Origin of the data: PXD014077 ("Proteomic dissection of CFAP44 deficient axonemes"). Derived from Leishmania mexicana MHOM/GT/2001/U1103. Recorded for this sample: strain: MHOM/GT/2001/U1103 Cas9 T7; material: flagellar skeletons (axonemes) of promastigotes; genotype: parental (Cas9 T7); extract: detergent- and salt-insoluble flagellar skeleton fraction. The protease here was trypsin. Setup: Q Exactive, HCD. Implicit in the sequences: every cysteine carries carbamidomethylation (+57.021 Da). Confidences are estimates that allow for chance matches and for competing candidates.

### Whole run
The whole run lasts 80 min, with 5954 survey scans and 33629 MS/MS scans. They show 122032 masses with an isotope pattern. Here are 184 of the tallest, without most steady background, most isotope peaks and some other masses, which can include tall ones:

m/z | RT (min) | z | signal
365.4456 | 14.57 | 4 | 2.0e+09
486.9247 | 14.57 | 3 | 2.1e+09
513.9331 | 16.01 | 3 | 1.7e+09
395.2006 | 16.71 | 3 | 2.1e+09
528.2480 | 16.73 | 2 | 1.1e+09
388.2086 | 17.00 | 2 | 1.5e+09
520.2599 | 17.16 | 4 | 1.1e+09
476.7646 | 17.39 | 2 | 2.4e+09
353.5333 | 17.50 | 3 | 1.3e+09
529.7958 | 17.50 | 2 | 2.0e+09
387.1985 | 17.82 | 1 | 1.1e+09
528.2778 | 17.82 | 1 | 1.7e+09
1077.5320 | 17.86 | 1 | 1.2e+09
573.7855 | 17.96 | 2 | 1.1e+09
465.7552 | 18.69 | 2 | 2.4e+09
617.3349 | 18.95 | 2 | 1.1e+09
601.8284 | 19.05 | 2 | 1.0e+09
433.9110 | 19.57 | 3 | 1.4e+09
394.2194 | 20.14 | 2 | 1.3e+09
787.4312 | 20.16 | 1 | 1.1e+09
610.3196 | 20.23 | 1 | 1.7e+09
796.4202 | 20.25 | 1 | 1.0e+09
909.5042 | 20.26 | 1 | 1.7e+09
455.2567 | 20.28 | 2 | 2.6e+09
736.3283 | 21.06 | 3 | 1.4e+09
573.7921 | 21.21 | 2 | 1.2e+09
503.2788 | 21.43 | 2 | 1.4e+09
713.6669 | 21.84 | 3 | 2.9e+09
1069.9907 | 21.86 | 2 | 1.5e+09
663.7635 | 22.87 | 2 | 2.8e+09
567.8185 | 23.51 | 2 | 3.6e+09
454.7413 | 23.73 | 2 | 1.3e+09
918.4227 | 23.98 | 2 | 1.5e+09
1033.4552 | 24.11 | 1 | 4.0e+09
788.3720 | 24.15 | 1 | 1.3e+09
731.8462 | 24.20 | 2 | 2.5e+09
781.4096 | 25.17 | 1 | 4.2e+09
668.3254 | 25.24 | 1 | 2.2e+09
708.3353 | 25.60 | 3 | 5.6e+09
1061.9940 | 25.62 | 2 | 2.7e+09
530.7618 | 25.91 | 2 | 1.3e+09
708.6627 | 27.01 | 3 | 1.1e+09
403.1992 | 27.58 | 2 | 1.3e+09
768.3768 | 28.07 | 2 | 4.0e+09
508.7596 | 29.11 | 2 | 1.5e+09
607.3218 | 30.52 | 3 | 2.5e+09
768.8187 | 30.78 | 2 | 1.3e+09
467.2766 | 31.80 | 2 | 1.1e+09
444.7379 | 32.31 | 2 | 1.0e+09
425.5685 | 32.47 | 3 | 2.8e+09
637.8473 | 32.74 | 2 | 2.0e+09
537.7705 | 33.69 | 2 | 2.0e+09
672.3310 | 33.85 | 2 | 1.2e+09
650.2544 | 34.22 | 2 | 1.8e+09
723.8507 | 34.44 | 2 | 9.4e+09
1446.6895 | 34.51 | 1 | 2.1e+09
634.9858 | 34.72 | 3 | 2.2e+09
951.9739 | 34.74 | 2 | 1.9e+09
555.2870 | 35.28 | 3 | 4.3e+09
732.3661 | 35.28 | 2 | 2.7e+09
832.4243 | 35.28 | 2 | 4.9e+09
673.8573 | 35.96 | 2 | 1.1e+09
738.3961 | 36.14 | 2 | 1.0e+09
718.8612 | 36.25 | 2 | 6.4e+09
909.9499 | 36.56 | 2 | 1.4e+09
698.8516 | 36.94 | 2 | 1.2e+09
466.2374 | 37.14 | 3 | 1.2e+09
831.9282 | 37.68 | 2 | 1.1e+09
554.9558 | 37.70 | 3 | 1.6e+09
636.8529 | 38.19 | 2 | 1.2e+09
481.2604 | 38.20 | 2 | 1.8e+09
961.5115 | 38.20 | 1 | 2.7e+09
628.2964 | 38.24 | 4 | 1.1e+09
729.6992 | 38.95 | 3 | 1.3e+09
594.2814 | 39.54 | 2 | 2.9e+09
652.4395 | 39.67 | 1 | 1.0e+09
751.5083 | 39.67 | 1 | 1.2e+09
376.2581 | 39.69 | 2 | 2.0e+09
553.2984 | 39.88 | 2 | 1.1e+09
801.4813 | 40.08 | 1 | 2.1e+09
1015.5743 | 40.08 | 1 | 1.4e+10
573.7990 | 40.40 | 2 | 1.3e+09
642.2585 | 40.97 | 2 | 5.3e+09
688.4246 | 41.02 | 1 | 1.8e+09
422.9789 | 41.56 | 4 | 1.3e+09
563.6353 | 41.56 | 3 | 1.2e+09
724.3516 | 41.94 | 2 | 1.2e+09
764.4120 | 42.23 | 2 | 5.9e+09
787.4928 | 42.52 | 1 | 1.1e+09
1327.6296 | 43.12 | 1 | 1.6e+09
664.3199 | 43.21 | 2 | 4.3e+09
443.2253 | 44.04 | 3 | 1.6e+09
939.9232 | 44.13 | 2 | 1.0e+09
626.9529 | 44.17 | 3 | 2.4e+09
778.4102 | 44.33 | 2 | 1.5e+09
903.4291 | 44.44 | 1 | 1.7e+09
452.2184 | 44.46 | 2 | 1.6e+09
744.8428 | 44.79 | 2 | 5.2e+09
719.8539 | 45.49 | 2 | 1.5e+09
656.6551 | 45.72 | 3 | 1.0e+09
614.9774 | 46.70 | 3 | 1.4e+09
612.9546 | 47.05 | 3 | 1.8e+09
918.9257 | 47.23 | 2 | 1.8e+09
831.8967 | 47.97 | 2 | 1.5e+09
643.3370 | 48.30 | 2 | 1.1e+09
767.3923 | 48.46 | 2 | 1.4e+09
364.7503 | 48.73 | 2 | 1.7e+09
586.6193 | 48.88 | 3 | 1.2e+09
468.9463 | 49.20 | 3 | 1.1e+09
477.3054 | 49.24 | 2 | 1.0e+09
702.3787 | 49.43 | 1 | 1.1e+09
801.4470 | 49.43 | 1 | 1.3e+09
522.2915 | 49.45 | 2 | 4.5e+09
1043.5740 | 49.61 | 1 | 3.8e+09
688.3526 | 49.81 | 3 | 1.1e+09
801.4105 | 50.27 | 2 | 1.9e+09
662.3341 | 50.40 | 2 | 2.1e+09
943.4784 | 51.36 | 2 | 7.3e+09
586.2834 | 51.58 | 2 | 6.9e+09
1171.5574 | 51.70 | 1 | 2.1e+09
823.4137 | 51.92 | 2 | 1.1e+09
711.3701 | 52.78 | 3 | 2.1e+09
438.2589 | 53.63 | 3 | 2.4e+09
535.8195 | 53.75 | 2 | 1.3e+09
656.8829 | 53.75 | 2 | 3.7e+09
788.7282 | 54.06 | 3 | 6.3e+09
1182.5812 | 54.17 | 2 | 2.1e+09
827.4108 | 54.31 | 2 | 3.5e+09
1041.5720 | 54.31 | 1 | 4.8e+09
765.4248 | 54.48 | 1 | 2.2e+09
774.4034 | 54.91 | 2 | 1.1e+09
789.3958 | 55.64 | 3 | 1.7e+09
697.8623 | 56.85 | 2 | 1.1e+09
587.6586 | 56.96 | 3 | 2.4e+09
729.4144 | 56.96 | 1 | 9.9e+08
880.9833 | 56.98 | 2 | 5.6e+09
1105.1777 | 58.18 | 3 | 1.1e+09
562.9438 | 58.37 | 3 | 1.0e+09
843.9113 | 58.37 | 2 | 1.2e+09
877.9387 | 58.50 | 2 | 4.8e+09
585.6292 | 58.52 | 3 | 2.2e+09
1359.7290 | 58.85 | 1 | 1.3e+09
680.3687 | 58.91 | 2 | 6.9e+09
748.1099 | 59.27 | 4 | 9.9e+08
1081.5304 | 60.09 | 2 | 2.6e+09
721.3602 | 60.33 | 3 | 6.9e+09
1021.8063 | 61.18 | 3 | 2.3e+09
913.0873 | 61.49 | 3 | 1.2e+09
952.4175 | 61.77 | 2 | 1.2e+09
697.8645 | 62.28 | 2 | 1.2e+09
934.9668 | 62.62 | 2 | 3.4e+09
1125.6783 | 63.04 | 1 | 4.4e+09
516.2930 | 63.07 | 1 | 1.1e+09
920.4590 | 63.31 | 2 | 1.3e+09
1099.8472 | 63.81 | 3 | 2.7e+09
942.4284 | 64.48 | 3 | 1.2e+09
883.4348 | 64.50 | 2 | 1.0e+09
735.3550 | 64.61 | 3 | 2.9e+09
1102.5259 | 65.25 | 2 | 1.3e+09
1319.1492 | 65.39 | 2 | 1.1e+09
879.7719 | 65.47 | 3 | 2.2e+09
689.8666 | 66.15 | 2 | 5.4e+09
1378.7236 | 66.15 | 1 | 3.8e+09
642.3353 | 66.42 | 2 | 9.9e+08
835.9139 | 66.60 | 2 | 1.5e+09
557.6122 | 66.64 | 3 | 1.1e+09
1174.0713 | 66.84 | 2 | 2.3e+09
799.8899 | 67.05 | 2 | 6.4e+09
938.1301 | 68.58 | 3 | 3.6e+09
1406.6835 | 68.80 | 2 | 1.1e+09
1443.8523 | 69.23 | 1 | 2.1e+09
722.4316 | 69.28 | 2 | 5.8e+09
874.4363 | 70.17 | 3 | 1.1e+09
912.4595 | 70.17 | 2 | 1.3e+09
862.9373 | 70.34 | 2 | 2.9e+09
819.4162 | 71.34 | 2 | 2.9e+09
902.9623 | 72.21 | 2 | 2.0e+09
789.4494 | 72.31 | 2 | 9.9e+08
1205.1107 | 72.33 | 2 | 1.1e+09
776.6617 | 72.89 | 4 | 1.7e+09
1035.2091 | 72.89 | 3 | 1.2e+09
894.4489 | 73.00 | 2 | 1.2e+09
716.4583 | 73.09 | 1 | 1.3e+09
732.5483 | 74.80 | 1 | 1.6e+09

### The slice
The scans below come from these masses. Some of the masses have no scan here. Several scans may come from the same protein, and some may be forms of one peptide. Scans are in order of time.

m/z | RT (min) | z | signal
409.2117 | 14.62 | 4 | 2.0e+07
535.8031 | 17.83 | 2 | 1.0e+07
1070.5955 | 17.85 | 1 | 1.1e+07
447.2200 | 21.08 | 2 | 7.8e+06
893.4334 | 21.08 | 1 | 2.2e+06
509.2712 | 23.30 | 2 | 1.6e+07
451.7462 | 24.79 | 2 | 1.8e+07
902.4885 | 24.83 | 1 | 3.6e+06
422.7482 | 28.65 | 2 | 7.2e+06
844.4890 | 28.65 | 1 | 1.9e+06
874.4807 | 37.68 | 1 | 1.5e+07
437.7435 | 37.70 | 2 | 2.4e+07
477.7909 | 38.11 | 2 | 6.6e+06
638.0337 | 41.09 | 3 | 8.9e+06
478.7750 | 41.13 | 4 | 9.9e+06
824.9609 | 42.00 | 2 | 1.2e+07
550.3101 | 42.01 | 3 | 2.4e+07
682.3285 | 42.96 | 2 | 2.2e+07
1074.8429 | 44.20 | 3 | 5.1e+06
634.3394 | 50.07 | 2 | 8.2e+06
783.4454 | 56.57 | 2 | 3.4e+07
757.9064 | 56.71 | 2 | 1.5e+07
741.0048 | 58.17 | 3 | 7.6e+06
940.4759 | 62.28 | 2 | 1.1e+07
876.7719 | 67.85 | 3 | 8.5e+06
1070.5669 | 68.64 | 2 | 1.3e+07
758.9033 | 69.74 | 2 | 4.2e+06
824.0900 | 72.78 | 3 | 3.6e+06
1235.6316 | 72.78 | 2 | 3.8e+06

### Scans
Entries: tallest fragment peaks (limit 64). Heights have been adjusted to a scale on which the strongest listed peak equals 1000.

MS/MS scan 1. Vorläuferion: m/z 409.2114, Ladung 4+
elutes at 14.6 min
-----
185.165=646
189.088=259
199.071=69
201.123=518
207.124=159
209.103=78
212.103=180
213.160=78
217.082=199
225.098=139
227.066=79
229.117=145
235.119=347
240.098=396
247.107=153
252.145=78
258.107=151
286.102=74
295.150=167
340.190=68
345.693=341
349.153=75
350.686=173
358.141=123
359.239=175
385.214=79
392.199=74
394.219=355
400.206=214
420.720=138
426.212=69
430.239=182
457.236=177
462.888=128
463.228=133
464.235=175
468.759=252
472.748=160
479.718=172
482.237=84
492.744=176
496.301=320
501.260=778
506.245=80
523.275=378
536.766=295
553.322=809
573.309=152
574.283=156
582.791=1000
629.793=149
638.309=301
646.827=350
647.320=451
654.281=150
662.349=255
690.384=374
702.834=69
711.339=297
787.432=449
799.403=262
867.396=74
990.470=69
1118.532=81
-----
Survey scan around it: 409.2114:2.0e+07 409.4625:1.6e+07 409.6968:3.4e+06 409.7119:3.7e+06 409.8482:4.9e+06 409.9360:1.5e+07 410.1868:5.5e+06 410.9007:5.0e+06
Annotated peaks: 523.275 is y4, 340.190 is y5(2+) +R, 472.748 is y7(2+) +QH, 501.260 is y8(2+) +G, 582.791 is y9(2+) +Y, 646.827 is y10(2+) +Q, 711.339 is y11(2+) +E, 213.160 is b2 +IV, 295.150 is y2-17, 392.199 is y3-17, 506.245 is y4-17, 662.349 is y5-17, 799.403 is y6-17, 400.206 is y6-17(2+), 464.235 is y7-17(2+), 492.744 is y8-17(2+), 574.283 is y9-17(2+), 638.309 is y10-17(2+), 702.834 is y11-17(2+), 185.165 is a2, 349.153 is internal-QYG
ID: IVEQYGQHRNPHR
Confidence: 95%
Source protein: Dynein heavy chain (LMXM_36_0950, E9ASL5)

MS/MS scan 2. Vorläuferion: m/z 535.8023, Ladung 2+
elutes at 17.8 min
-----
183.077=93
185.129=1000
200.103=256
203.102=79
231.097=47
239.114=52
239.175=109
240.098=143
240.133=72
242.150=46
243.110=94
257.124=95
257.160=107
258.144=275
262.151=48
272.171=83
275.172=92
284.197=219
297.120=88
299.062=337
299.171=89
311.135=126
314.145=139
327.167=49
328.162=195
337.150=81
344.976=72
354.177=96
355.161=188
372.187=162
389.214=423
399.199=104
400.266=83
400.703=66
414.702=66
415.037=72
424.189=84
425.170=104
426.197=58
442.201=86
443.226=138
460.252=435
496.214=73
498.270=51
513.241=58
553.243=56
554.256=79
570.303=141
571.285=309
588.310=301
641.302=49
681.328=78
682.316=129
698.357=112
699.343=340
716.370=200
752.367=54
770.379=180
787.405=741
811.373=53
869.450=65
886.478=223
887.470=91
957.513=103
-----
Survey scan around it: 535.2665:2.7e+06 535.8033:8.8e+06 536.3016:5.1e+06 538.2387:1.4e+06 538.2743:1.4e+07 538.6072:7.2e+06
Annotated peaks: 275.172 is y2 +QK, 389.214 is y3 +N, 460.252 is y4 +A, 588.310 is y5 +Q, 716.370 is y6 +Q, 787.405 is y7 +A, 886.478 is y8 +V, 957.513 is y9 +A, 185.129 is b2 +LA, 284.197 is b3 +V, 257.160 is y2-18, 258.144 is y2-17, 372.187 is y3-17, 443.226 is y4-17, 571.285 is y5-17, 699.343 is y6-17, 770.379 is y7-17, 869.450 is y8-17, 200.103 is internal-AQ, 242.150 is internal-AVA, 243.110 is internal-NQ, 257.124 is internal-QQ, 299.171 is internal-VAQ, 314.145 is internal-QAN, 328.162 is internal-AQQ, 399.199 is internal-AQQA, 442.201 is internal-QQAN
ID: LAVAQQANQK
Confidence: 99%
Source protein: Dynein heavy chain (LMXM_36_0950, E9ASL5)

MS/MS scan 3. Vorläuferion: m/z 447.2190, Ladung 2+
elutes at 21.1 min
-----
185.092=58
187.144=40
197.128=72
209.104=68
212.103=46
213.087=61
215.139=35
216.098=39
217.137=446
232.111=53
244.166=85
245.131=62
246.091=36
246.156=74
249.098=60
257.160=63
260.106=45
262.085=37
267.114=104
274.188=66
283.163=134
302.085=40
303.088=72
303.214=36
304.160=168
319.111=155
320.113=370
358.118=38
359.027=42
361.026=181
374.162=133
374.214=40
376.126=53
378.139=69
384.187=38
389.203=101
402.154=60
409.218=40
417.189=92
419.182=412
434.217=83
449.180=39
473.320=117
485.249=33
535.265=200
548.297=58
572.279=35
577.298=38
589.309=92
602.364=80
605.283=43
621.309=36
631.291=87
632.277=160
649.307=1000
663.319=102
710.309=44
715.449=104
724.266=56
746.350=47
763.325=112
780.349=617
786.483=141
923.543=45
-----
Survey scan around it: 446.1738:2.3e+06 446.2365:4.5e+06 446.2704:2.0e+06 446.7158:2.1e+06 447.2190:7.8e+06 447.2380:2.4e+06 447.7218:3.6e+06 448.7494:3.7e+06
Annotated peaks: 274.188 is y2 +VR, 434.217 is y3 +C, 535.265 is y4 +T, 649.307 is y5 +N, 780.349 is y6 +M, 245.131 is b2 +IM, 257.160 is y2-17, 417.189 is y3-17, 632.277 is y5-17, 763.325 is y6-17, 217.137 is a2, 216.098 is internal-NT, 232.111 is internal-CV-28, 246.091 is internal-MN, 260.106 is internal-CV, 262.085 is internal-TC, 358.118 is internal-NTC-18, 376.126 is internal-NTC
ID: IMNTCVR
Confidence: 99%
Source protein: Dynein heavy chain (LMXM_36_0950, E9ASL5)

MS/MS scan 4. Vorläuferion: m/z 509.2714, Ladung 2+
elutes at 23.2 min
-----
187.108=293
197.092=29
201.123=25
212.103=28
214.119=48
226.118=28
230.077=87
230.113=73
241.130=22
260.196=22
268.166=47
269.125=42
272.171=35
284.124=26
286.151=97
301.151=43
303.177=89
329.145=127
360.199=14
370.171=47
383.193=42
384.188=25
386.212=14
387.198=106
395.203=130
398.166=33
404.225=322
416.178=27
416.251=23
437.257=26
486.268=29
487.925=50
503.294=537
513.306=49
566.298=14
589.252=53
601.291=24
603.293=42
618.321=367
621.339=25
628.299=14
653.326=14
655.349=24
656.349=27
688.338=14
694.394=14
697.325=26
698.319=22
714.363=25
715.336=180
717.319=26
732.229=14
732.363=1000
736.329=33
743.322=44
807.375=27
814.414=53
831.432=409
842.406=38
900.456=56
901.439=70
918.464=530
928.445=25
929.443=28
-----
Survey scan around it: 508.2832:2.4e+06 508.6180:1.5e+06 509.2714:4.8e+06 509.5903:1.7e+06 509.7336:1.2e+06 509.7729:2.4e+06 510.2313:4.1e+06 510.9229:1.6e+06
Annotated peaks: 303.177 is y2 +QR, 404.225 is y3 +T, 503.294 is y4 +V, 618.321 is y5 +D, 732.363 is y6 +N, 831.432 is y7 +V, 918.464 is y8 +S, 187.108 is b2 +VS, 286.151 is y2-17, 386.212 is y3-18, 387.198 is y3-17, 486.268 is y4-17, 601.291 is y5-17, 301.151 is y5-17(2+), 715.336 is y6-17, 900.456 is y8-18, 901.439 is y8-17, 268.166 is b3-18, 383.193 is b4-17, 201.123 is internal-VT, 212.103 is internal-TQ-18, 214.119 is internal-VN, 230.077 is internal-ND, 230.113 is internal-TQ, 329.145 is internal-VND, 416.178 is internal-SVND
ID: VSVNDVTQR
Confidence: 99%
Source protein: Dynein heavy chain (LMXM_36_0950, E9ASL5)

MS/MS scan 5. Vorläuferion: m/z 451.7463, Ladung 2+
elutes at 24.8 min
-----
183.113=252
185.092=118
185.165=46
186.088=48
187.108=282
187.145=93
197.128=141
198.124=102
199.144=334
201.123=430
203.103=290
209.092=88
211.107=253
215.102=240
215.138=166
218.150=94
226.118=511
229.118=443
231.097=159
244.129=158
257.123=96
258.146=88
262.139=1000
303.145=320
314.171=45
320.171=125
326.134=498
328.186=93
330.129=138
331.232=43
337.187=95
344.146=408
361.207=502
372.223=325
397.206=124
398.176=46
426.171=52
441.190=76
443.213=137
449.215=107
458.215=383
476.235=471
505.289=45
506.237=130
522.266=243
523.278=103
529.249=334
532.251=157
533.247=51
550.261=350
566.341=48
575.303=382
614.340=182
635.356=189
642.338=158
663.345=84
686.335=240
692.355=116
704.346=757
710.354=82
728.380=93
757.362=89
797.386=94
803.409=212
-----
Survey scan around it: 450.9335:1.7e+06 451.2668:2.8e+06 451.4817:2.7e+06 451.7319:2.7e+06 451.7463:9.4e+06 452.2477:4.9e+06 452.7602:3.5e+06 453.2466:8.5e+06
Annotated peaks: 262.139 is y2 +DK, 361.207 is y3 +V, 476.235 is y4 +D, 575.303 is y5 +V, 704.346 is y6 +E, 803.409 is y7 +V, 199.144 is b2 +VV, 328.186 is b3 +E, 244.129 is y2-18, 686.335 is y6-18, 314.171 is internal-VDV, 326.134 is internal-EVD-18, 330.129 is internal-DVD, 344.146 is internal-EVD, 443.213 is internal-VEVD
ID: VVEVDVDK
Confidence: 99%
Source protein: Dynein heavy chain (LMXM_36_0950, E9ASL5)

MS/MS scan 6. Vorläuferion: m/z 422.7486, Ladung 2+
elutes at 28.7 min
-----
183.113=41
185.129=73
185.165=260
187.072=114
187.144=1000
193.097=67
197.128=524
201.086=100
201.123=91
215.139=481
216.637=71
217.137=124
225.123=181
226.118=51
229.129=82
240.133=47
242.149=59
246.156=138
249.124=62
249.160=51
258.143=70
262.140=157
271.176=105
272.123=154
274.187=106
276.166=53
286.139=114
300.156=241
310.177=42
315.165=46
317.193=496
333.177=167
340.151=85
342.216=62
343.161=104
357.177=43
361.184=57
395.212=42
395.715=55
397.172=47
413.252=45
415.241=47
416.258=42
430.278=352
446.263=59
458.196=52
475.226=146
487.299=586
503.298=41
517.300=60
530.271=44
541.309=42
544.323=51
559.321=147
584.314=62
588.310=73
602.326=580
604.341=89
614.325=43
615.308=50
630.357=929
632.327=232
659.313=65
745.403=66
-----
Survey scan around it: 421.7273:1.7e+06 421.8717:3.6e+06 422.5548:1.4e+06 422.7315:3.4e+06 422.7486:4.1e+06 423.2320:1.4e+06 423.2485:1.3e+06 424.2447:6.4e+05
Annotated peaks: 430.278 is y4, 559.321 is y5 +E, 630.357 is y6 +A, 215.139 is b2 +TI, 271.176 is y2-17, 342.216 is y3-17, 413.252 is y4-17, 541.309 is y5-18, 197.128 is b2-18, 187.144 is a2, 272.123 is internal-AEA, 343.161 is internal-AEAA
ID: TIAEAALR
Confidence: 90%
Source protein: Dynein heavy chain (LMXM_36_0950, E9ASL5)

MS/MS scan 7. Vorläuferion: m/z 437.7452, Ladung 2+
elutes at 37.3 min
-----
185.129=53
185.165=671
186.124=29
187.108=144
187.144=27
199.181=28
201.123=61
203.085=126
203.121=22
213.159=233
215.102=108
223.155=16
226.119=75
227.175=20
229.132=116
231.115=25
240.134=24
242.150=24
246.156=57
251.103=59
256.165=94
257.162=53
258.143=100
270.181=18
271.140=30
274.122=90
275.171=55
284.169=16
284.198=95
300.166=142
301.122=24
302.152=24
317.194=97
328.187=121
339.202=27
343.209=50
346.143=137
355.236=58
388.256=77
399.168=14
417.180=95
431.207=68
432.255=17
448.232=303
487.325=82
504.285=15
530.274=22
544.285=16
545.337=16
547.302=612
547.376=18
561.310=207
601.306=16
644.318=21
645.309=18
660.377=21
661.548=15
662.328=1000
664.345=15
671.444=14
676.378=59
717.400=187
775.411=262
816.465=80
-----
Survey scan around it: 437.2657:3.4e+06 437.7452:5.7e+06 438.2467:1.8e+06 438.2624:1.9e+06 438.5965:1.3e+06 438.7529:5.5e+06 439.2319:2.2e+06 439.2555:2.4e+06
Annotated peaks: 246.156 is y2 +AR, 317.194 is y3 +A, 448.232 is y4 +M, 547.302 is y5 +V, 662.328 is y6 +D, 775.411 is y7 +L, 213.159 is b2 +VL, 328.187 is b3 +D, 229.132 is y2-17, 300.166 is y3-17, 431.207 is y4-17, 530.274 is y5-17, 644.318 is y6-18, 185.165 is a2, 187.108 is internal-DV-28, 203.085 is internal-MA, 203.121 is internal-VM-28, 215.102 is internal-DV, 231.115 is internal-VM, 274.122 is internal-MAA, 302.152 is internal-VMA, 346.143 is internal-DVM, 417.180 is internal-DVMA
ID: VLDVMAAR
Confidence: 99%
Source protein: Dynein heavy chain (LMXM_36_0950, E9ASL5)

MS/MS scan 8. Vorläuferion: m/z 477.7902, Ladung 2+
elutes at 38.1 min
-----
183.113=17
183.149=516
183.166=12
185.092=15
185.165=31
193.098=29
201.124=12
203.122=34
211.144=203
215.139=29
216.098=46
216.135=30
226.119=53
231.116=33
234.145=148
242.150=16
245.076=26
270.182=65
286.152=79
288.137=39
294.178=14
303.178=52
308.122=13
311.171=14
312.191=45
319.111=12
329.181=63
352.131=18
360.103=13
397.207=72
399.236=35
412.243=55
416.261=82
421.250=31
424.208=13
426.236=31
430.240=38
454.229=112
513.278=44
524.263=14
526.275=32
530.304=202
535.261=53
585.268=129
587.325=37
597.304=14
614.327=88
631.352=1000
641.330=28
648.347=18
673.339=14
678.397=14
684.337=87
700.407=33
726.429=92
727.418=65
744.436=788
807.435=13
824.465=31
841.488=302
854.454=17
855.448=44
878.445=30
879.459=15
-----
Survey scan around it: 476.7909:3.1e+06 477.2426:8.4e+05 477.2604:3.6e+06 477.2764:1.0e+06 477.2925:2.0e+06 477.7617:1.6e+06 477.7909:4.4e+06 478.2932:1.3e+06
Annotated peaks: 303.178 is y2 +QR, 416.261 is y3 +L, 530.304 is y4 +N, 631.352 is y5 +T, 744.436 is y6 +L, 841.488 is y7 +P, 421.250 is y7(2+), 211.144 is b2 +LP, 286.152 is y2-17, 399.236 is y3-17, 513.278 is y4-17, 614.327 is y5-17, 726.429 is y6-18, 824.465 is y7-17, 412.243 is y7-18(2+), 183.149 is a2, 215.139 is internal-LT, 216.098 is internal-TN, 242.150 is internal-LQ, 311.171 is internal-LTN-18, 312.191 is internal-PLT, 329.181 is internal-LTN, 426.236 is internal-PLTN
ID: LPLTNLQR
Confidence: 99%
Source protein: Dynein heavy chain (LMXM_36_0950, E9ASL5)

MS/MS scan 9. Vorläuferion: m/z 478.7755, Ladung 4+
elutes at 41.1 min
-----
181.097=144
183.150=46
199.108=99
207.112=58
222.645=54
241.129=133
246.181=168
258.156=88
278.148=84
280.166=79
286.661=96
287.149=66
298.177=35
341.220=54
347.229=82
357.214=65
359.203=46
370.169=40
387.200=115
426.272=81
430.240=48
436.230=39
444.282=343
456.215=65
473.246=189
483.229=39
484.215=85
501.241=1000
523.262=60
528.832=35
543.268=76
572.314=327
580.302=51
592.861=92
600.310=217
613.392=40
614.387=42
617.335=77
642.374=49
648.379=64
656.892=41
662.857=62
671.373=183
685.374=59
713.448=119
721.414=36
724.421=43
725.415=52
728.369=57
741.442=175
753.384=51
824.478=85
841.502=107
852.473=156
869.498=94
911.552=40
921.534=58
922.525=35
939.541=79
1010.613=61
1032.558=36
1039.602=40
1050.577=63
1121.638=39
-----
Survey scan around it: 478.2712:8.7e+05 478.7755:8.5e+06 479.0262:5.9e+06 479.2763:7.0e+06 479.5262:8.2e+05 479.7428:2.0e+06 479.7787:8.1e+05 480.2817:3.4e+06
Annotated peaks: 246.181 is y2 +VK, 347.229 is y3 +T, 444.282 is y4 +P, 222.645 is y4(2+), 528.832 is y9(2+), 592.861 is y10(2+) +Q, 656.892 is y11(2+) +Q, 258.156 is b2 +TR, 387.200 is b3 +E, 501.241 is b4 +N, 600.310 is b5 +V, 728.369 is b6 +Q, 580.302 is b9(2+) +QFR, 685.374 is b11(2+) +PL, 426.272 is y4-18, 648.379 is y11-17(2+), 241.129 is b2-17, 370.169 is b3-17, 483.229 is b4-18, 484.215 is b4-17, 359.203 is a3, 473.246 is a4, 572.314 is a5, 181.097 is internal-PT-18, 199.108 is internal-PT, 280.166 is internal-VPT-18, 298.177 is internal-VPT
ID: TRENVQQFRPLVPTVK
Confidence: 99%
Source protein: Dynein heavy chain (LMXM_36_0950, E9ASL5)

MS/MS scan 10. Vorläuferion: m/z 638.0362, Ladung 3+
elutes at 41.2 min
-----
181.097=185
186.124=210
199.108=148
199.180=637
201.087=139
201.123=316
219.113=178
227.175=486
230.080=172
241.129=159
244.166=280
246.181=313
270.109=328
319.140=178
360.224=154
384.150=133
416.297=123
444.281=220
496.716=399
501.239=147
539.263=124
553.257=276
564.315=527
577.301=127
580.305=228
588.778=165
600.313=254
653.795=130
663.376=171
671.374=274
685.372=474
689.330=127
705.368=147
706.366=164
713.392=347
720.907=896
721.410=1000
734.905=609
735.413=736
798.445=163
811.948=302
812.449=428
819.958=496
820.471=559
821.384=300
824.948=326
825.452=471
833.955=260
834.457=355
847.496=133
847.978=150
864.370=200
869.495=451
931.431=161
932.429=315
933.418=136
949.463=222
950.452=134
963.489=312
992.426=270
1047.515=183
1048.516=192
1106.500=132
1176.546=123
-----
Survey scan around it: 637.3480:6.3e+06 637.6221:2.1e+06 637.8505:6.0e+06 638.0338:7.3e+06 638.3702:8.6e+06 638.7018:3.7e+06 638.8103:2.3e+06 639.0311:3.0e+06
Same neutral mass as scan 9, in a different charge state and at about the same time. Shared peaks include scan 9's b4, b5, b9(2+), b11(2+), y2 and y4.
Annotated peaks: 246.181 is y2 +VK, 444.281 is y4 +PT, 501.239 is b4, 600.313 is b5 +V, 580.305 is b9(2+), 685.372 is b11(2+) +PL, 734.905 is b12(2+) +V, 833.955 is b14(2+) +PT, 241.129 is b2-17, 824.948 is b14-18(2+), 825.452 is b14-17(2+), 735.413 is b12(2+)+i, 834.457 is b14(2+)+i
ID: TRENVQQFRPLVPTVK
Confidence: 90%
Source protein: Dynein heavy chain (LMXM_36_0950, E9ASL5)

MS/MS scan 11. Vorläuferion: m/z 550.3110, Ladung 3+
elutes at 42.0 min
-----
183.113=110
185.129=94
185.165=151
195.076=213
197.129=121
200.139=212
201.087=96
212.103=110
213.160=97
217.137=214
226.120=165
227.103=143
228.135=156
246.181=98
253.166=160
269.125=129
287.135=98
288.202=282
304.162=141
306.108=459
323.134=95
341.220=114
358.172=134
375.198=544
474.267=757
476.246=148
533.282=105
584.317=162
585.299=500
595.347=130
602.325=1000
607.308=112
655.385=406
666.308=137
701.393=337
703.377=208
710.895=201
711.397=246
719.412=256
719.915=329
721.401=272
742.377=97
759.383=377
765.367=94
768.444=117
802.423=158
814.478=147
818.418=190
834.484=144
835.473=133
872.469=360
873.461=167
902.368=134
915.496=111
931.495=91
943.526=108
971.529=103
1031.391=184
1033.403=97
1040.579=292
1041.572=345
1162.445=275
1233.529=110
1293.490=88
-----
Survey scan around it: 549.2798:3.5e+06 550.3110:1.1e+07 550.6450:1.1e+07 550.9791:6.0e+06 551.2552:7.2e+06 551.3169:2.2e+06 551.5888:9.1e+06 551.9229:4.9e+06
Annotated peaks: 304.162 is y2 +ER, 375.198 is y3 +A, 474.267 is y4 +V, 602.325 is y5 +Q, 701.393 is y6 +V, 814.478 is y7 +L, 943.526 is y8 +E, 1040.579 is y9 +P, 655.385 is y11(2+) +LR, 719.412 is y12(2+) +Q, 212.103 is b2 +NP, 287.135 is y2-17, 358.172 is y3-17, 584.317 is y5-18, 585.299 is y5-17, 710.895 is y12-17(2+), 195.076 is b2-17, 323.134 is b3-17, 818.418 is b7-17, 931.495 is b8-17, 185.165 is internal-LV-28, 200.139 is internal-VQ-28, 201.087 is internal-AE, 213.160 is internal-LV, 226.120 is internal-PQ, 227.103 is internal-PE, 228.135 is internal-VQ, 341.220 is internal-LVQ, 721.401 is internal-PQLRPE, 711.397 is y12-17(2+)+i, 719.915 is y12(2+)+i
ID: NPQLRPELVQVAER
Confidence: 99%
Source protein: Dynein heavy chain (LMXM_36_0950, E9ASL5)

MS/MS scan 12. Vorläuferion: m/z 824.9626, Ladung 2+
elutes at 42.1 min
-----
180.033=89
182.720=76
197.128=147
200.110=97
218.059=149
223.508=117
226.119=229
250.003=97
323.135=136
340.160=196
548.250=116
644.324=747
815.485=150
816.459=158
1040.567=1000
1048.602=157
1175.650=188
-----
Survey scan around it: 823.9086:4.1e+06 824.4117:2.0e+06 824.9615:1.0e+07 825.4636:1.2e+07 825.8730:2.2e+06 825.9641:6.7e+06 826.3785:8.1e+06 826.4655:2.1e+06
Annotated peaks: 1040.567 is y9, 340.160 is b3 +NPQ, 1175.650 is b10, 323.135 is b3-17, 816.459 is p-17(2+), 226.119 is internal-PQ
ID: NPQLRPELVQVAER
Confidence: 60%
Source protein: Dynein heavy chain (LMXM_36_0950, E9ASL5), if the peptide is right

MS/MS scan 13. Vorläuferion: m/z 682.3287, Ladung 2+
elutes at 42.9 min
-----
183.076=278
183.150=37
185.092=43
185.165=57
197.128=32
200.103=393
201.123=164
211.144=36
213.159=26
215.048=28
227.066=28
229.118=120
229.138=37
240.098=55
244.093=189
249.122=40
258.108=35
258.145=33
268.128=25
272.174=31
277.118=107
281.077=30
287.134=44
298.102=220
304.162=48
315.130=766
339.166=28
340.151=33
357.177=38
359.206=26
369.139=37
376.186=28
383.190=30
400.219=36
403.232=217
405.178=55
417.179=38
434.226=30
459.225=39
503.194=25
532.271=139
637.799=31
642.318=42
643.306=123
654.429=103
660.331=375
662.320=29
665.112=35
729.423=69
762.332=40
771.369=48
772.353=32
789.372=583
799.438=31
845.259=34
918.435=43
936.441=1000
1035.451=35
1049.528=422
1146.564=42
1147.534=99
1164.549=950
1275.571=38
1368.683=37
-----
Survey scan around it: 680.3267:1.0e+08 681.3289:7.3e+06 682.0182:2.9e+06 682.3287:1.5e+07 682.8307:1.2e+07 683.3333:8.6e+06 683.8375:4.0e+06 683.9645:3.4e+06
Annotated peaks: 304.162 is y2 +ER, 403.232 is y3 +V, 532.271 is y4 +E, 660.331 is y5 +Q, 789.372 is y6 +E, 936.441 is y7 +F, 1049.528 is y8 +L, 1164.549 is y9 +D, 200.103 is b2 +AQ, 315.130 is b3 +D, 642.318 is y5-18, 643.306 is y5-17, 771.369 is y6-18, 772.353 is y6-17, 918.435 is y7-18, 1147.534 is y9-17, 1275.571 is y10-17, 637.799 is y10-18(2+), 183.076 is b2-17, 298.102 is b3-17, 287.134 is a3, 201.123 is internal-DL-28, 229.118 is internal-DL, 240.098 is internal-EQ-18, 244.093 is internal-QD, 249.122 is internal-FE-28, 258.108 is internal-EQ, 277.118 is internal-FE, 357.177 is internal-QDL, 376.186 is internal-DLF, 405.178 is internal-FEQ
ID: AQDLFEQEVER
Confidence: 99%
Source protein: Dynein heavy chain (LMXM_36_0950, E9ASL5)

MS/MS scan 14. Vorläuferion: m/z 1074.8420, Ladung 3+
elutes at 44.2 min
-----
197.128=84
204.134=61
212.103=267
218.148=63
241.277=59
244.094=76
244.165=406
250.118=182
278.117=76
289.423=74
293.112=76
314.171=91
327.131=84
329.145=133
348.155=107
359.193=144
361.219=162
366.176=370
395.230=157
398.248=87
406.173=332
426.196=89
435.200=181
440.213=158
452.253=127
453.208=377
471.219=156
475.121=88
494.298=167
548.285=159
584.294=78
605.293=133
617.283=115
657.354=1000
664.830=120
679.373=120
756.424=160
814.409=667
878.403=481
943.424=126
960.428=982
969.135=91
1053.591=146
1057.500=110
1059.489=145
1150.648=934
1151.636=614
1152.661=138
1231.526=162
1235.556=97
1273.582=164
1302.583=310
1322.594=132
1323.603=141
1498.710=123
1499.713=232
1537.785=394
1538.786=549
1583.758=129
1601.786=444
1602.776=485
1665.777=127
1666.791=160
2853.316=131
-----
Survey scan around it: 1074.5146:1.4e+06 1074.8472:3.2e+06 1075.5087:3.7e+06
Annotated peaks: 204.134 is y2 +GK, 605.293 is y6, 960.428 is y9 +PEE, 1059.489 is y10 +V, 1231.526 is y12 +GD, 1302.583 is y13 +A, 1498.710 is y15 +PV, 471.219 is b5, 584.294 is b6 +L, 814.409 is b8 +ET, 453.208 is b5-18, 244.094 is internal-AGD, 314.171 is internal-EAL, 329.145 is internal-AQE, 440.213 is internal-PVAGD, 1499.713 is y15+i
ID: AAQEALETPATETQAPNPVAGDVPEENEGTGK at M+1
Confidence: 85%
Source protein: Dynein heavy chain (LMXM_36_0950, E9ASL5)

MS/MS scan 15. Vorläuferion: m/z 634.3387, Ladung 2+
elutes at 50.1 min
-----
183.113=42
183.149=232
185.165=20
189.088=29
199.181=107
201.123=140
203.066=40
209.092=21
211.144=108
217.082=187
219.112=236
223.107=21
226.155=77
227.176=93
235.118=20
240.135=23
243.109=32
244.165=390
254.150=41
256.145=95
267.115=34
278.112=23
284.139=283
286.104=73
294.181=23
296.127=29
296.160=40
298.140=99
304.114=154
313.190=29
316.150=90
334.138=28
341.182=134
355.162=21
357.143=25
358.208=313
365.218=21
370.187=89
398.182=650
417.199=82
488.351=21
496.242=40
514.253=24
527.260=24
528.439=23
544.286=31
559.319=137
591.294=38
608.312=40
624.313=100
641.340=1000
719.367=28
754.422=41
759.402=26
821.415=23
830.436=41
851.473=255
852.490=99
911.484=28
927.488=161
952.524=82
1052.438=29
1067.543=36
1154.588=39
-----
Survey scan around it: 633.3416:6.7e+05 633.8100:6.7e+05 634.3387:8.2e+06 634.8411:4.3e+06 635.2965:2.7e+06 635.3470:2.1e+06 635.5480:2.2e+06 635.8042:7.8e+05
Annotated peaks: 244.165 is y2 +PK, 358.208 is y3 +N, 544.286 is y4 +W, 641.340 is y5 +P, 754.422 is y6 +I, 851.473 is y7 +P, 952.524 is y8 +T, 1067.543 is y9 +D, 1154.588 is y10 +S, 201.123 is b2 +IS, 316.150 is b3 +D, 417.199 is b4 +T, 514.253 is b5 +P, 226.155 is y2-18, 341.182 is y3-17, 527.260 is y4-17, 624.313 is y5-17, 183.113 is b2-18, 298.140 is b3-18, 496.242 is b5-18, 183.149 is internal-PI-28, 189.088 is internal-DT-28, 203.066 is internal-SD, 211.144 is internal-PI, 217.082 is internal-DT, 256.145 is internal-PW-28, 284.139 is internal-PW, 286.104 is internal-SDT-18, 304.114 is internal-SDT, 398.182 is internal-PWN
ID: ISDTPIPWNPK
Confidence: 99%
Source protein: Dynein heavy chain (LMXM_36_0950, E9ASL5)

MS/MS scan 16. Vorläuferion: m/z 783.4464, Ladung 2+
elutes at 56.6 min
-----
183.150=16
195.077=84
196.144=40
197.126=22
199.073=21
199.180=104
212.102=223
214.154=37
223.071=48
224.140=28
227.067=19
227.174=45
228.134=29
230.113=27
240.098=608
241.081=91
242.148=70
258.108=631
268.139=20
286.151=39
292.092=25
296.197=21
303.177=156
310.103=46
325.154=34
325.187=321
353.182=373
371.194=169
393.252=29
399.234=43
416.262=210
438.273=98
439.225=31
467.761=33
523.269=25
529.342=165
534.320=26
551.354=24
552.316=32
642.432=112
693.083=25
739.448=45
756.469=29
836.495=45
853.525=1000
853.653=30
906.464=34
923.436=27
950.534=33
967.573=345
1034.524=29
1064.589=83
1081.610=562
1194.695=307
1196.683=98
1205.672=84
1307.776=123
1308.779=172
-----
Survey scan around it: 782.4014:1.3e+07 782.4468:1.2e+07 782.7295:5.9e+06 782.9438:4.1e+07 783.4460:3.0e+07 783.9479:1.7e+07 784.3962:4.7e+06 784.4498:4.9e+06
Annotated peaks: 303.177 is y2 +QR, 416.262 is y3 +L, 529.342 is y4 +L, 642.432 is y5 +L, 756.469 is y6 +N, 853.525 is y7 +P, 967.573 is y8 +N, 1081.610 is y9 +N, 1194.695 is y10 +L, 1307.776 is y11 +L, 258.108 is b2 +EQ, 371.194 is b3 +L, 286.151 is y2-17, 399.234 is y3-17, 739.448 is y6-17, 836.495 is y7-17, 950.534 is y8-17, 1064.589 is y9-17, 240.098 is b2-18, 241.081 is b2-17, 353.182 is b3-18, 230.113 is a2, 199.180 is internal-LL-28, 212.102 is internal-NP, 214.154 is internal-QL-28, 227.174 is internal-LL, 228.134 is internal-LN, 242.148 is internal-QL, 325.187 is internal-PNL, 438.273 is internal-PNLL, 551.354 is internal-PNLLL, 1308.779 is y11+i
ID: EQLLNNPNLLLQR at M+1
Confidence: 99%
Source protein: Dynein heavy chain (LMXM_36_0950, E9ASL5)

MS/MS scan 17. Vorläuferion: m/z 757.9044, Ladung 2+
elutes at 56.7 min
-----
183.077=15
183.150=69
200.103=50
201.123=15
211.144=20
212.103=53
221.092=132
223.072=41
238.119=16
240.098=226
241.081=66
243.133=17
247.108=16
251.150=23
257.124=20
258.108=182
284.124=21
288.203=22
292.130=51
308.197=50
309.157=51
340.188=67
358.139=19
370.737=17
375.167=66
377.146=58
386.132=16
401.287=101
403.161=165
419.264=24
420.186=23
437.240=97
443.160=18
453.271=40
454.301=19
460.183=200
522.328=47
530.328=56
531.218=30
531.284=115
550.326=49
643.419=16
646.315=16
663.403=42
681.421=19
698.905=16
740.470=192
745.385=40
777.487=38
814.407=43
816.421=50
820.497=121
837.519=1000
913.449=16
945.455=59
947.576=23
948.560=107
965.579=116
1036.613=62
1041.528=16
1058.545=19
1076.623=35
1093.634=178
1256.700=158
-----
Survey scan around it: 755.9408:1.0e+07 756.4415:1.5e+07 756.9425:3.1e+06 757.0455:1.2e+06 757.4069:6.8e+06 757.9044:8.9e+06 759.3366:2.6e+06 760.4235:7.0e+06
Annotated peaks: 288.203 is y2 +LR, 401.287 is y3 +L, 530.328 is y4 +E, 643.419 is y5 +I, 740.470 is y6 +P, 370.737 is y6(2+), 837.519 is y7 +P, 419.264 is y7(2+), 965.579 is y8 +Q, 1036.613 is y9 +A, 1093.634 is y10 +G, 1256.700 is y11 +Y, 258.108 is b2 +EQ, 820.497 is y7-17, 947.576 is y8-18, 948.560 is y8-17, 240.098 is b2-18, 241.081 is b2-17, 403.161 is b3-18, 460.183 is b4-18, 531.218 is b5-18, 183.150 is internal-PI-28, 200.103 is internal-AQ, 211.144 is internal-PI, 221.092 is internal-YG, 243.133 is internal-IE, 257.124 is internal-GAQ, 292.130 is internal-QY, 308.197 is internal-PPI, 340.188 is internal-PIE, 420.186 is internal-QYGA, 437.240 is internal-PPIE, 453.271 is internal-PIEL, 550.326 is internal-PPIEL, 663.403 is internal-PPIELL
ID: EQYGAQPPIELLR at M+1
Confidence: 99%
Source protein: Dynein heavy chain (LMXM_36_0950, E9ASL5)

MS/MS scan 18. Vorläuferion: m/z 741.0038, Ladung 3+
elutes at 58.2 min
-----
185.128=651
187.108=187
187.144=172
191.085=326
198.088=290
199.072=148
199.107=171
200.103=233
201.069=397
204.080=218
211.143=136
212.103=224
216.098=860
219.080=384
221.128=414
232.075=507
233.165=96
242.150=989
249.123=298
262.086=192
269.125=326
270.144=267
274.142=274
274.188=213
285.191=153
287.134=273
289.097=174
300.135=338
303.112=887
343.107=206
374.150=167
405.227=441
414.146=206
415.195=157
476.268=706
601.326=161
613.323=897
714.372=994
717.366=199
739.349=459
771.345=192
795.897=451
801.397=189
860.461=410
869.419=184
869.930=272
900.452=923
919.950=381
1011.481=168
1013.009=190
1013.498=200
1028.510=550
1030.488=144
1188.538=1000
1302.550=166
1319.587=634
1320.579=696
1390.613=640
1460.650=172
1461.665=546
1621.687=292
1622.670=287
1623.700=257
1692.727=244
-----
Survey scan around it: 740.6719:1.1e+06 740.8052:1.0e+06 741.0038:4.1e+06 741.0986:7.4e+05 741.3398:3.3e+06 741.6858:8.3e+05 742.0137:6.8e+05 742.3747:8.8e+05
Annotated peaks: 274.188 is y2 +VR, 405.227 is y3 +M, 476.268 is y4 +A, 613.323 is y5 +H, 714.372 is y6 +T, 900.452 is y7 +W, 1028.510 is y8 +Q, 1188.538 is y9 +C, 1319.587 is y10 +M, 1390.613 is y11 +A, 1461.665 is y12 +A, 1621.687 is y13 +C, 1692.727 is y14 +A, 185.128 is b2 +IA, 242.150 is b3 +G, 1011.481 is y8-17, 1302.550 is b13-18, 198.088 is internal-SQ-18, 200.103 is internal-QA, 204.080 is internal-AC-28, 216.098 is internal-SQ, 232.075 is internal-AC, 269.125 is internal-ASQ-18, 287.134 is internal-ASQ, 289.097 is internal-CQ, 303.112 is internal-ACA, 374.150 is internal-ACAA, 1320.579 is y10+i
ID: IAGASQACAAMCQWTHAMVR at M+1
Confidence: 99%
Source protein: Dynein heavy chain (LMXM_36_0950, E9ASL5)

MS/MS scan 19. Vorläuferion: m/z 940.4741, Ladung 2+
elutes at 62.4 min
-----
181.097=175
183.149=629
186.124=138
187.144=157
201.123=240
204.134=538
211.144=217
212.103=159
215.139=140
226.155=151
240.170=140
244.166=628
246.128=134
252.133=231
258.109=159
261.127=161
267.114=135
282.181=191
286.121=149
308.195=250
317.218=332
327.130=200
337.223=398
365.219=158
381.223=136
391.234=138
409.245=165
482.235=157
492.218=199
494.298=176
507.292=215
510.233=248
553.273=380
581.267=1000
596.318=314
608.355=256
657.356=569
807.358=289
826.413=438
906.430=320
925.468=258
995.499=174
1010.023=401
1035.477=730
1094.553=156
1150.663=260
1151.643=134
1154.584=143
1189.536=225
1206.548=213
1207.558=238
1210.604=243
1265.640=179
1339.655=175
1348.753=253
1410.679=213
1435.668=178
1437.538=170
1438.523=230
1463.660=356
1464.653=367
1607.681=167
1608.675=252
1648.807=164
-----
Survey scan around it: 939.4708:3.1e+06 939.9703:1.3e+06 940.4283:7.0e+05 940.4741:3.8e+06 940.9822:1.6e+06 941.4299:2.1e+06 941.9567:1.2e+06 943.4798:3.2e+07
Annotated peaks: 204.134 is y2 +GK, 317.218 is y3 +L, 215.139 is b2 +LT, 1206.548 is b10, 1463.660 is b12 +QE, 186.124 is y2-18, 1189.536 is b10-17, 187.144 is a2, 1435.668 is a12, 1207.558 is b10+i, 1464.653 is b12+i
ID: LTNDADRSWFQEVLGK at M+1
Confidence: 50%
Source protein: Dynein heavy chain (LMXM_36_0950, E9ASL5), if the peptide is right

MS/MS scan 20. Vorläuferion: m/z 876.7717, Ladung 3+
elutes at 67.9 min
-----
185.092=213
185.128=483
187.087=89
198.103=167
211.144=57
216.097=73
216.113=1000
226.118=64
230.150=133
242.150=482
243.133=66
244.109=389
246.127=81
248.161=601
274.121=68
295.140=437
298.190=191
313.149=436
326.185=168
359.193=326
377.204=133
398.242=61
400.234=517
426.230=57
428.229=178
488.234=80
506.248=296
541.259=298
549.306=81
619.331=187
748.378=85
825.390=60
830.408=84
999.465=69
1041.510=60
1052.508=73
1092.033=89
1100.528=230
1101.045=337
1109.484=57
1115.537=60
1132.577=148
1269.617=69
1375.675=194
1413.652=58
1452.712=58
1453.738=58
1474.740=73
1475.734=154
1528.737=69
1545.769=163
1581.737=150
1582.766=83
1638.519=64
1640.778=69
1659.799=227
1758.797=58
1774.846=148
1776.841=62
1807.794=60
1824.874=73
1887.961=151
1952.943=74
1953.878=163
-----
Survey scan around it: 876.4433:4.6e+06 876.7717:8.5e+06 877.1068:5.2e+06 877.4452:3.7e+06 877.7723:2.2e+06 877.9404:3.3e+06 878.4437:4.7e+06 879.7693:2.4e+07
Annotated peaks: 248.161 is y2 +TK, 377.204 is y3 +E, 506.248 is y4 +E, 619.331 is y5 +L, 748.378 is y6 +E, 1132.577 is y9 +RVE, 1375.675 is y11 +NE, 1474.740 is y12 +V, 1545.769 is y13 +A, 1659.799 is y14 +N, 830.408 is y14(2+), 1774.846 is y15 +D, 1887.961 is y16 +L, 1100.528 is y19(2+) +PSQ, 185.128 is b2 +AI, 242.150 is b3 +G, 428.229 is b4 +W, 230.150 is y2-18, 359.193 is y3-18, 488.234 is y4-18, 1115.537 is y9-17, 1528.737 is y13-17, 1092.033 is y19-17(2+), 1269.617 is y22-18(2+), 1052.508 is b19-18(2+), 400.234 is a4, 185.092 is internal-PS, 216.097 is internal-SQ, 216.113 is internal-GW-28, 243.133 is internal-EL, 244.109 is internal-GW, 295.140 is internal-PSQ-18, 313.149 is internal-PSQ, 541.259 is internal-PSQLD, 1475.734 is y12+i
ID: AIGWPSQLDNAVNERVEELEETK at M+1
Confidence: 90%
Alternative assignments: AIGWPSQ(+0.98)LDNAVNERVEELEETK (prob. 5%)
A deamidated peptide is hard to tell from a heavier isotope of the unmodified one.
Source protein: Dynein heavy chain (LMXM_36_0950, E9ASL5)

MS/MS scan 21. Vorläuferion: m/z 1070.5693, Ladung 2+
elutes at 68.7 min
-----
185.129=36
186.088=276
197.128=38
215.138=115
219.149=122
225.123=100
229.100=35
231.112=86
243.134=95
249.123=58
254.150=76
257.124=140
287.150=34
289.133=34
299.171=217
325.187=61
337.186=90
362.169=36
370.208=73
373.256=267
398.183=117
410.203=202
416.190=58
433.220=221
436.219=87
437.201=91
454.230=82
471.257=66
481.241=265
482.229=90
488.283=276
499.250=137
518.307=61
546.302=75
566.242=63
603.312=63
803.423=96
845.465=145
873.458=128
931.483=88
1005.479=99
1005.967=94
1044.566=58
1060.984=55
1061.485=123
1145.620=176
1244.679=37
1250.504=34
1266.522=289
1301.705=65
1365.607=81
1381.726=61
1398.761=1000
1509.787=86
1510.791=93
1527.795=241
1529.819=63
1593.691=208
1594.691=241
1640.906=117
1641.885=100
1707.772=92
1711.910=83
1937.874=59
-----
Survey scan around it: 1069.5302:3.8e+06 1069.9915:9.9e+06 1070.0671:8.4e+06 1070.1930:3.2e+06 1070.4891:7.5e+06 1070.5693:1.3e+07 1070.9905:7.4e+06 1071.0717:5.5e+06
Annotated peaks: 373.256 is y3 +VVR, 488.283 is y4 +D, 603.312 is y5 +D, 803.423 is y7 +SL, 931.483 is y8 +Q, 1044.566 is y9 +L, 1145.620 is y10 +T, 1244.679 is y11 +V, 1301.705 is y12 +G, 1398.761 is y13 +P, 1527.795 is y14 +E, 1640.906 is y15 +I, 1711.910 is y16 +A, 243.134 is b2 +EL, 499.250 is b5 +GQA, 471.257 is y4-17, 1381.726 is y13-17, 1509.787 is y14-18, 1510.791 is y14-17, 225.123 is b2-18, 410.203 is b4-18, 481.241 is b5-18, 482.229 is b5-17, 215.138 is a2, 185.129 is internal-AI, 186.088 is internal-GQ, 254.150 is internal-PGV, 257.124 is internal-GQA, 299.171 is internal-LGQ, 370.208 is internal-LGQA
ID: ELGQAIEPGVTLQSLDDVVR at M+1
Confidence: 99%
Source protein: Dynein heavy chain (LMXM_36_0950, E9ASL5)

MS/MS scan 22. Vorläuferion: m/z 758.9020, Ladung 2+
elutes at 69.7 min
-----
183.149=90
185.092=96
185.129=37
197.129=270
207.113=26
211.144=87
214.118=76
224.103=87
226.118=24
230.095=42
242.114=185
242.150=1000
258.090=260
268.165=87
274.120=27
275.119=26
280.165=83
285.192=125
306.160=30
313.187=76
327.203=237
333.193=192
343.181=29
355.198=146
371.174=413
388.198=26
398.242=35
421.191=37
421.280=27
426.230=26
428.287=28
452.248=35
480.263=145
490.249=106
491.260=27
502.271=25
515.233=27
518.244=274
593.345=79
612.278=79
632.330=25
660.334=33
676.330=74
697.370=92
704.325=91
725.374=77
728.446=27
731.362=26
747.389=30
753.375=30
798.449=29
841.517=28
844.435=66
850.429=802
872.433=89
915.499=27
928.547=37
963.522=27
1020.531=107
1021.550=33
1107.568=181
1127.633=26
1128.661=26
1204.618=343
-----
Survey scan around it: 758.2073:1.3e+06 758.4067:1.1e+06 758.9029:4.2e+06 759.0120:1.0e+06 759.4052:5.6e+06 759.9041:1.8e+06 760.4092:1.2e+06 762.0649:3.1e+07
Annotated peaks: 333.193 is y2 +WK, 480.263 is y3 +F, 593.345 is y4 +L, 753.375 is y5 +C, 850.429 is y6 +P, 1020.531 is y8 +GL, 1107.568 is y9 +S, 1204.618 is y10 +P, 242.150 is b3 +VAA, 313.187 is b4 +A, 285.192 is a4, 183.149 is internal-LP-28, 185.092 is internal-PS, 211.144 is internal-LP, 214.118 is internal-AAA, 224.103 is internal-PSG-18, 230.095 is internal-PC-28, 242.114 is internal-PSG, 258.090 is internal-PC, 268.165 is internal-GLP, 274.120 is internal-CL, 355.198 is internal-PSGL, 371.174 is internal-LPC, 421.191 is internal-CLF, 452.248 is internal-PSGLP, 518.244 is internal-PCLF, 612.278 is internal-PSGLPC, 704.325 is internal-PCLFW
ID: VAAAPSGLPCLFWK
Confidence: 99%
Source protein: Dynein heavy chain (LMXM_36_0950, E9ASL5)

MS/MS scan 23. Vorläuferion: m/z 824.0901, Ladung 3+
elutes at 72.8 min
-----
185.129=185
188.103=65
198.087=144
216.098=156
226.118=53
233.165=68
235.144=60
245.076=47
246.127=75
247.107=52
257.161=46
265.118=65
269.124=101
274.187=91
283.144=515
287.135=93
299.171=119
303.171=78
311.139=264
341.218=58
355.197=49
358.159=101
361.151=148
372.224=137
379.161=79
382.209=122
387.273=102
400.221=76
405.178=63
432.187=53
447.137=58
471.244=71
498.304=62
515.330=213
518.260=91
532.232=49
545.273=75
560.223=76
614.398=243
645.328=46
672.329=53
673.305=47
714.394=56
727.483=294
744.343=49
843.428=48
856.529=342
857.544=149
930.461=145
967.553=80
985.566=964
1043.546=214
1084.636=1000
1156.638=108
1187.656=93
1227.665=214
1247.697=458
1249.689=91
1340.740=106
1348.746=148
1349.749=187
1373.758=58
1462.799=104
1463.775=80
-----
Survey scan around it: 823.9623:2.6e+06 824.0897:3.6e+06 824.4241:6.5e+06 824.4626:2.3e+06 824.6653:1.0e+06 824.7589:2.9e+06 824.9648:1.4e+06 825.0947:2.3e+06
Annotated peaks: 372.224 is y3 +PQK, 714.394 is y6 +ARD, 843.428 is y7 +E, 930.461 is y8 +S, 1043.546 is y9 +L, 1156.638 is y10 +I, 1227.665 is y11 +A, 1340.740 is y12 +L, 311.139 is b2 +FY, 257.161 is y2-18, 355.197 is y3-17, 283.144 is a2
ID: FYFLSDDELLAILSEARDPQK
Confidence: 90%
Source protein: Dynein heavy chain (LMXM_36_0950, E9ASL5)

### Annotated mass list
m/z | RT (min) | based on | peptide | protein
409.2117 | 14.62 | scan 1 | IVEQYGQHRNPHR | Dynein heavy chain (E9ASL5)
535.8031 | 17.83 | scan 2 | LAVAQQANQK | Dynein heavy chain (E9ASL5)
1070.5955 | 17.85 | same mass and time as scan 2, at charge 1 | LAVAQQANQK | Dynein heavy chain (E9ASL5)
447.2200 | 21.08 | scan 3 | IMNTCVR | Dynein heavy chain (E9ASL5)
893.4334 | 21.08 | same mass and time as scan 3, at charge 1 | IMNTCVR | Dynein heavy chain (E9ASL5)
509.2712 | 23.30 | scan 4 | VSVNDVTQR | Dynein heavy chain (E9ASL5)
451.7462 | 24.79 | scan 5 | VVEVDVDK | Dynein heavy chain (E9ASL5)
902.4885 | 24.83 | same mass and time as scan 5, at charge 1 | VVEVDVDK | Dynein heavy chain (E9ASL5)
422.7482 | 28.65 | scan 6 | TIAEAALR | Dynein heavy chain (E9ASL5)
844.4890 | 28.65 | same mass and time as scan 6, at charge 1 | TIAEAALR | Dynein heavy chain (E9ASL5)
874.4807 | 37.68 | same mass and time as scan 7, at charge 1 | VLDVMAAR | Dynein heavy chain (E9ASL5)
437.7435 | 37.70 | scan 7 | VLDVMAAR | Dynein heavy chain (E9ASL5)
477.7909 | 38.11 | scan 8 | LPLTNLQR | Dynein heavy chain (E9ASL5)
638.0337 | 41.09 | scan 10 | TRENVQQFRPLVPTVK | Dynein heavy chain (E9ASL5)
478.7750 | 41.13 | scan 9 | TRENVQQFRPLVPTVK | Dynein heavy chain (E9ASL5)
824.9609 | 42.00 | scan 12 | NPQLRPELVQVAER (uncertain) | Dynein heavy chain (E9ASL5), if the peptide is right
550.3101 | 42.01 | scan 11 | NPQLRPELVQVAER | Dynein heavy chain (E9ASL5)
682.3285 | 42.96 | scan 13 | AQDLFEQEVER | Dynein heavy chain (E9ASL5)
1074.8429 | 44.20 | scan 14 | AAQEALETPATETQAPNPVAGDVPEENEGTGK at M+1 | Dynein heavy chain (E9ASL5)
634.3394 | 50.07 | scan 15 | ISDTPIPWNPK | Dynein heavy chain (E9ASL5)
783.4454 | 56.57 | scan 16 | EQLLNNPNLLLQR at M+1 | Dynein heavy chain (E9ASL5)
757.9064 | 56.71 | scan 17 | EQYGAQPPIELLR at M+1 | Dynein heavy chain (E9ASL5)
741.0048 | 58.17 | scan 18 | IAGASQACAAMCQWTHAMVR at M+1 | Dynein heavy chain (E9ASL5)
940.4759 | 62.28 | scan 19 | LTNDADRSWFQEVLGK at M+1 (uncertain) | Dynein heavy chain (E9ASL5), if the peptide is right
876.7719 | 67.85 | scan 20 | AIGWPSQLDNAVNERVEELEETK at M+1 | Dynein heavy chain (E9ASL5)
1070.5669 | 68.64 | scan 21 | ELGQAIEPGVTLQSLDDVVR at M+1 | Dynein heavy chain (E9ASL5)
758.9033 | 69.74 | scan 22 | VAAAPSGLPCLFWK | Dynein heavy chain (E9ASL5)
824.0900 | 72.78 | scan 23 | FYFLSDDELLAILSEARDPQK | Dynein heavy chain (E9ASL5)
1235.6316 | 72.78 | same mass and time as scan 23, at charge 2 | FYFLSDDELLAILSEARDPQK | Dynein heavy chain (E9ASL5)

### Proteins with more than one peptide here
- Scans 1, 2, 3, 4, 5, 6, 7, 8, 9, 10, 11, 13, 14, 15, 16, 17, 18, 20, 21, 22 and 23: 20 peptides of Dynein heavy chain (LMXM_36_0950, E9ASL5). These scans cover residues 127-140, 157-164, 226-233, 556-587, 754-761, 839-861, 871-881, 885-897, 989-1025, 1043-1062, 1258-1278, 1410-1417, 2220-2232, 2408-2416, 2912-2924, 2955-2974, 2989-2998 and 3237-3247 of its 4204 residues. Scans 12 and 19 may belong here too.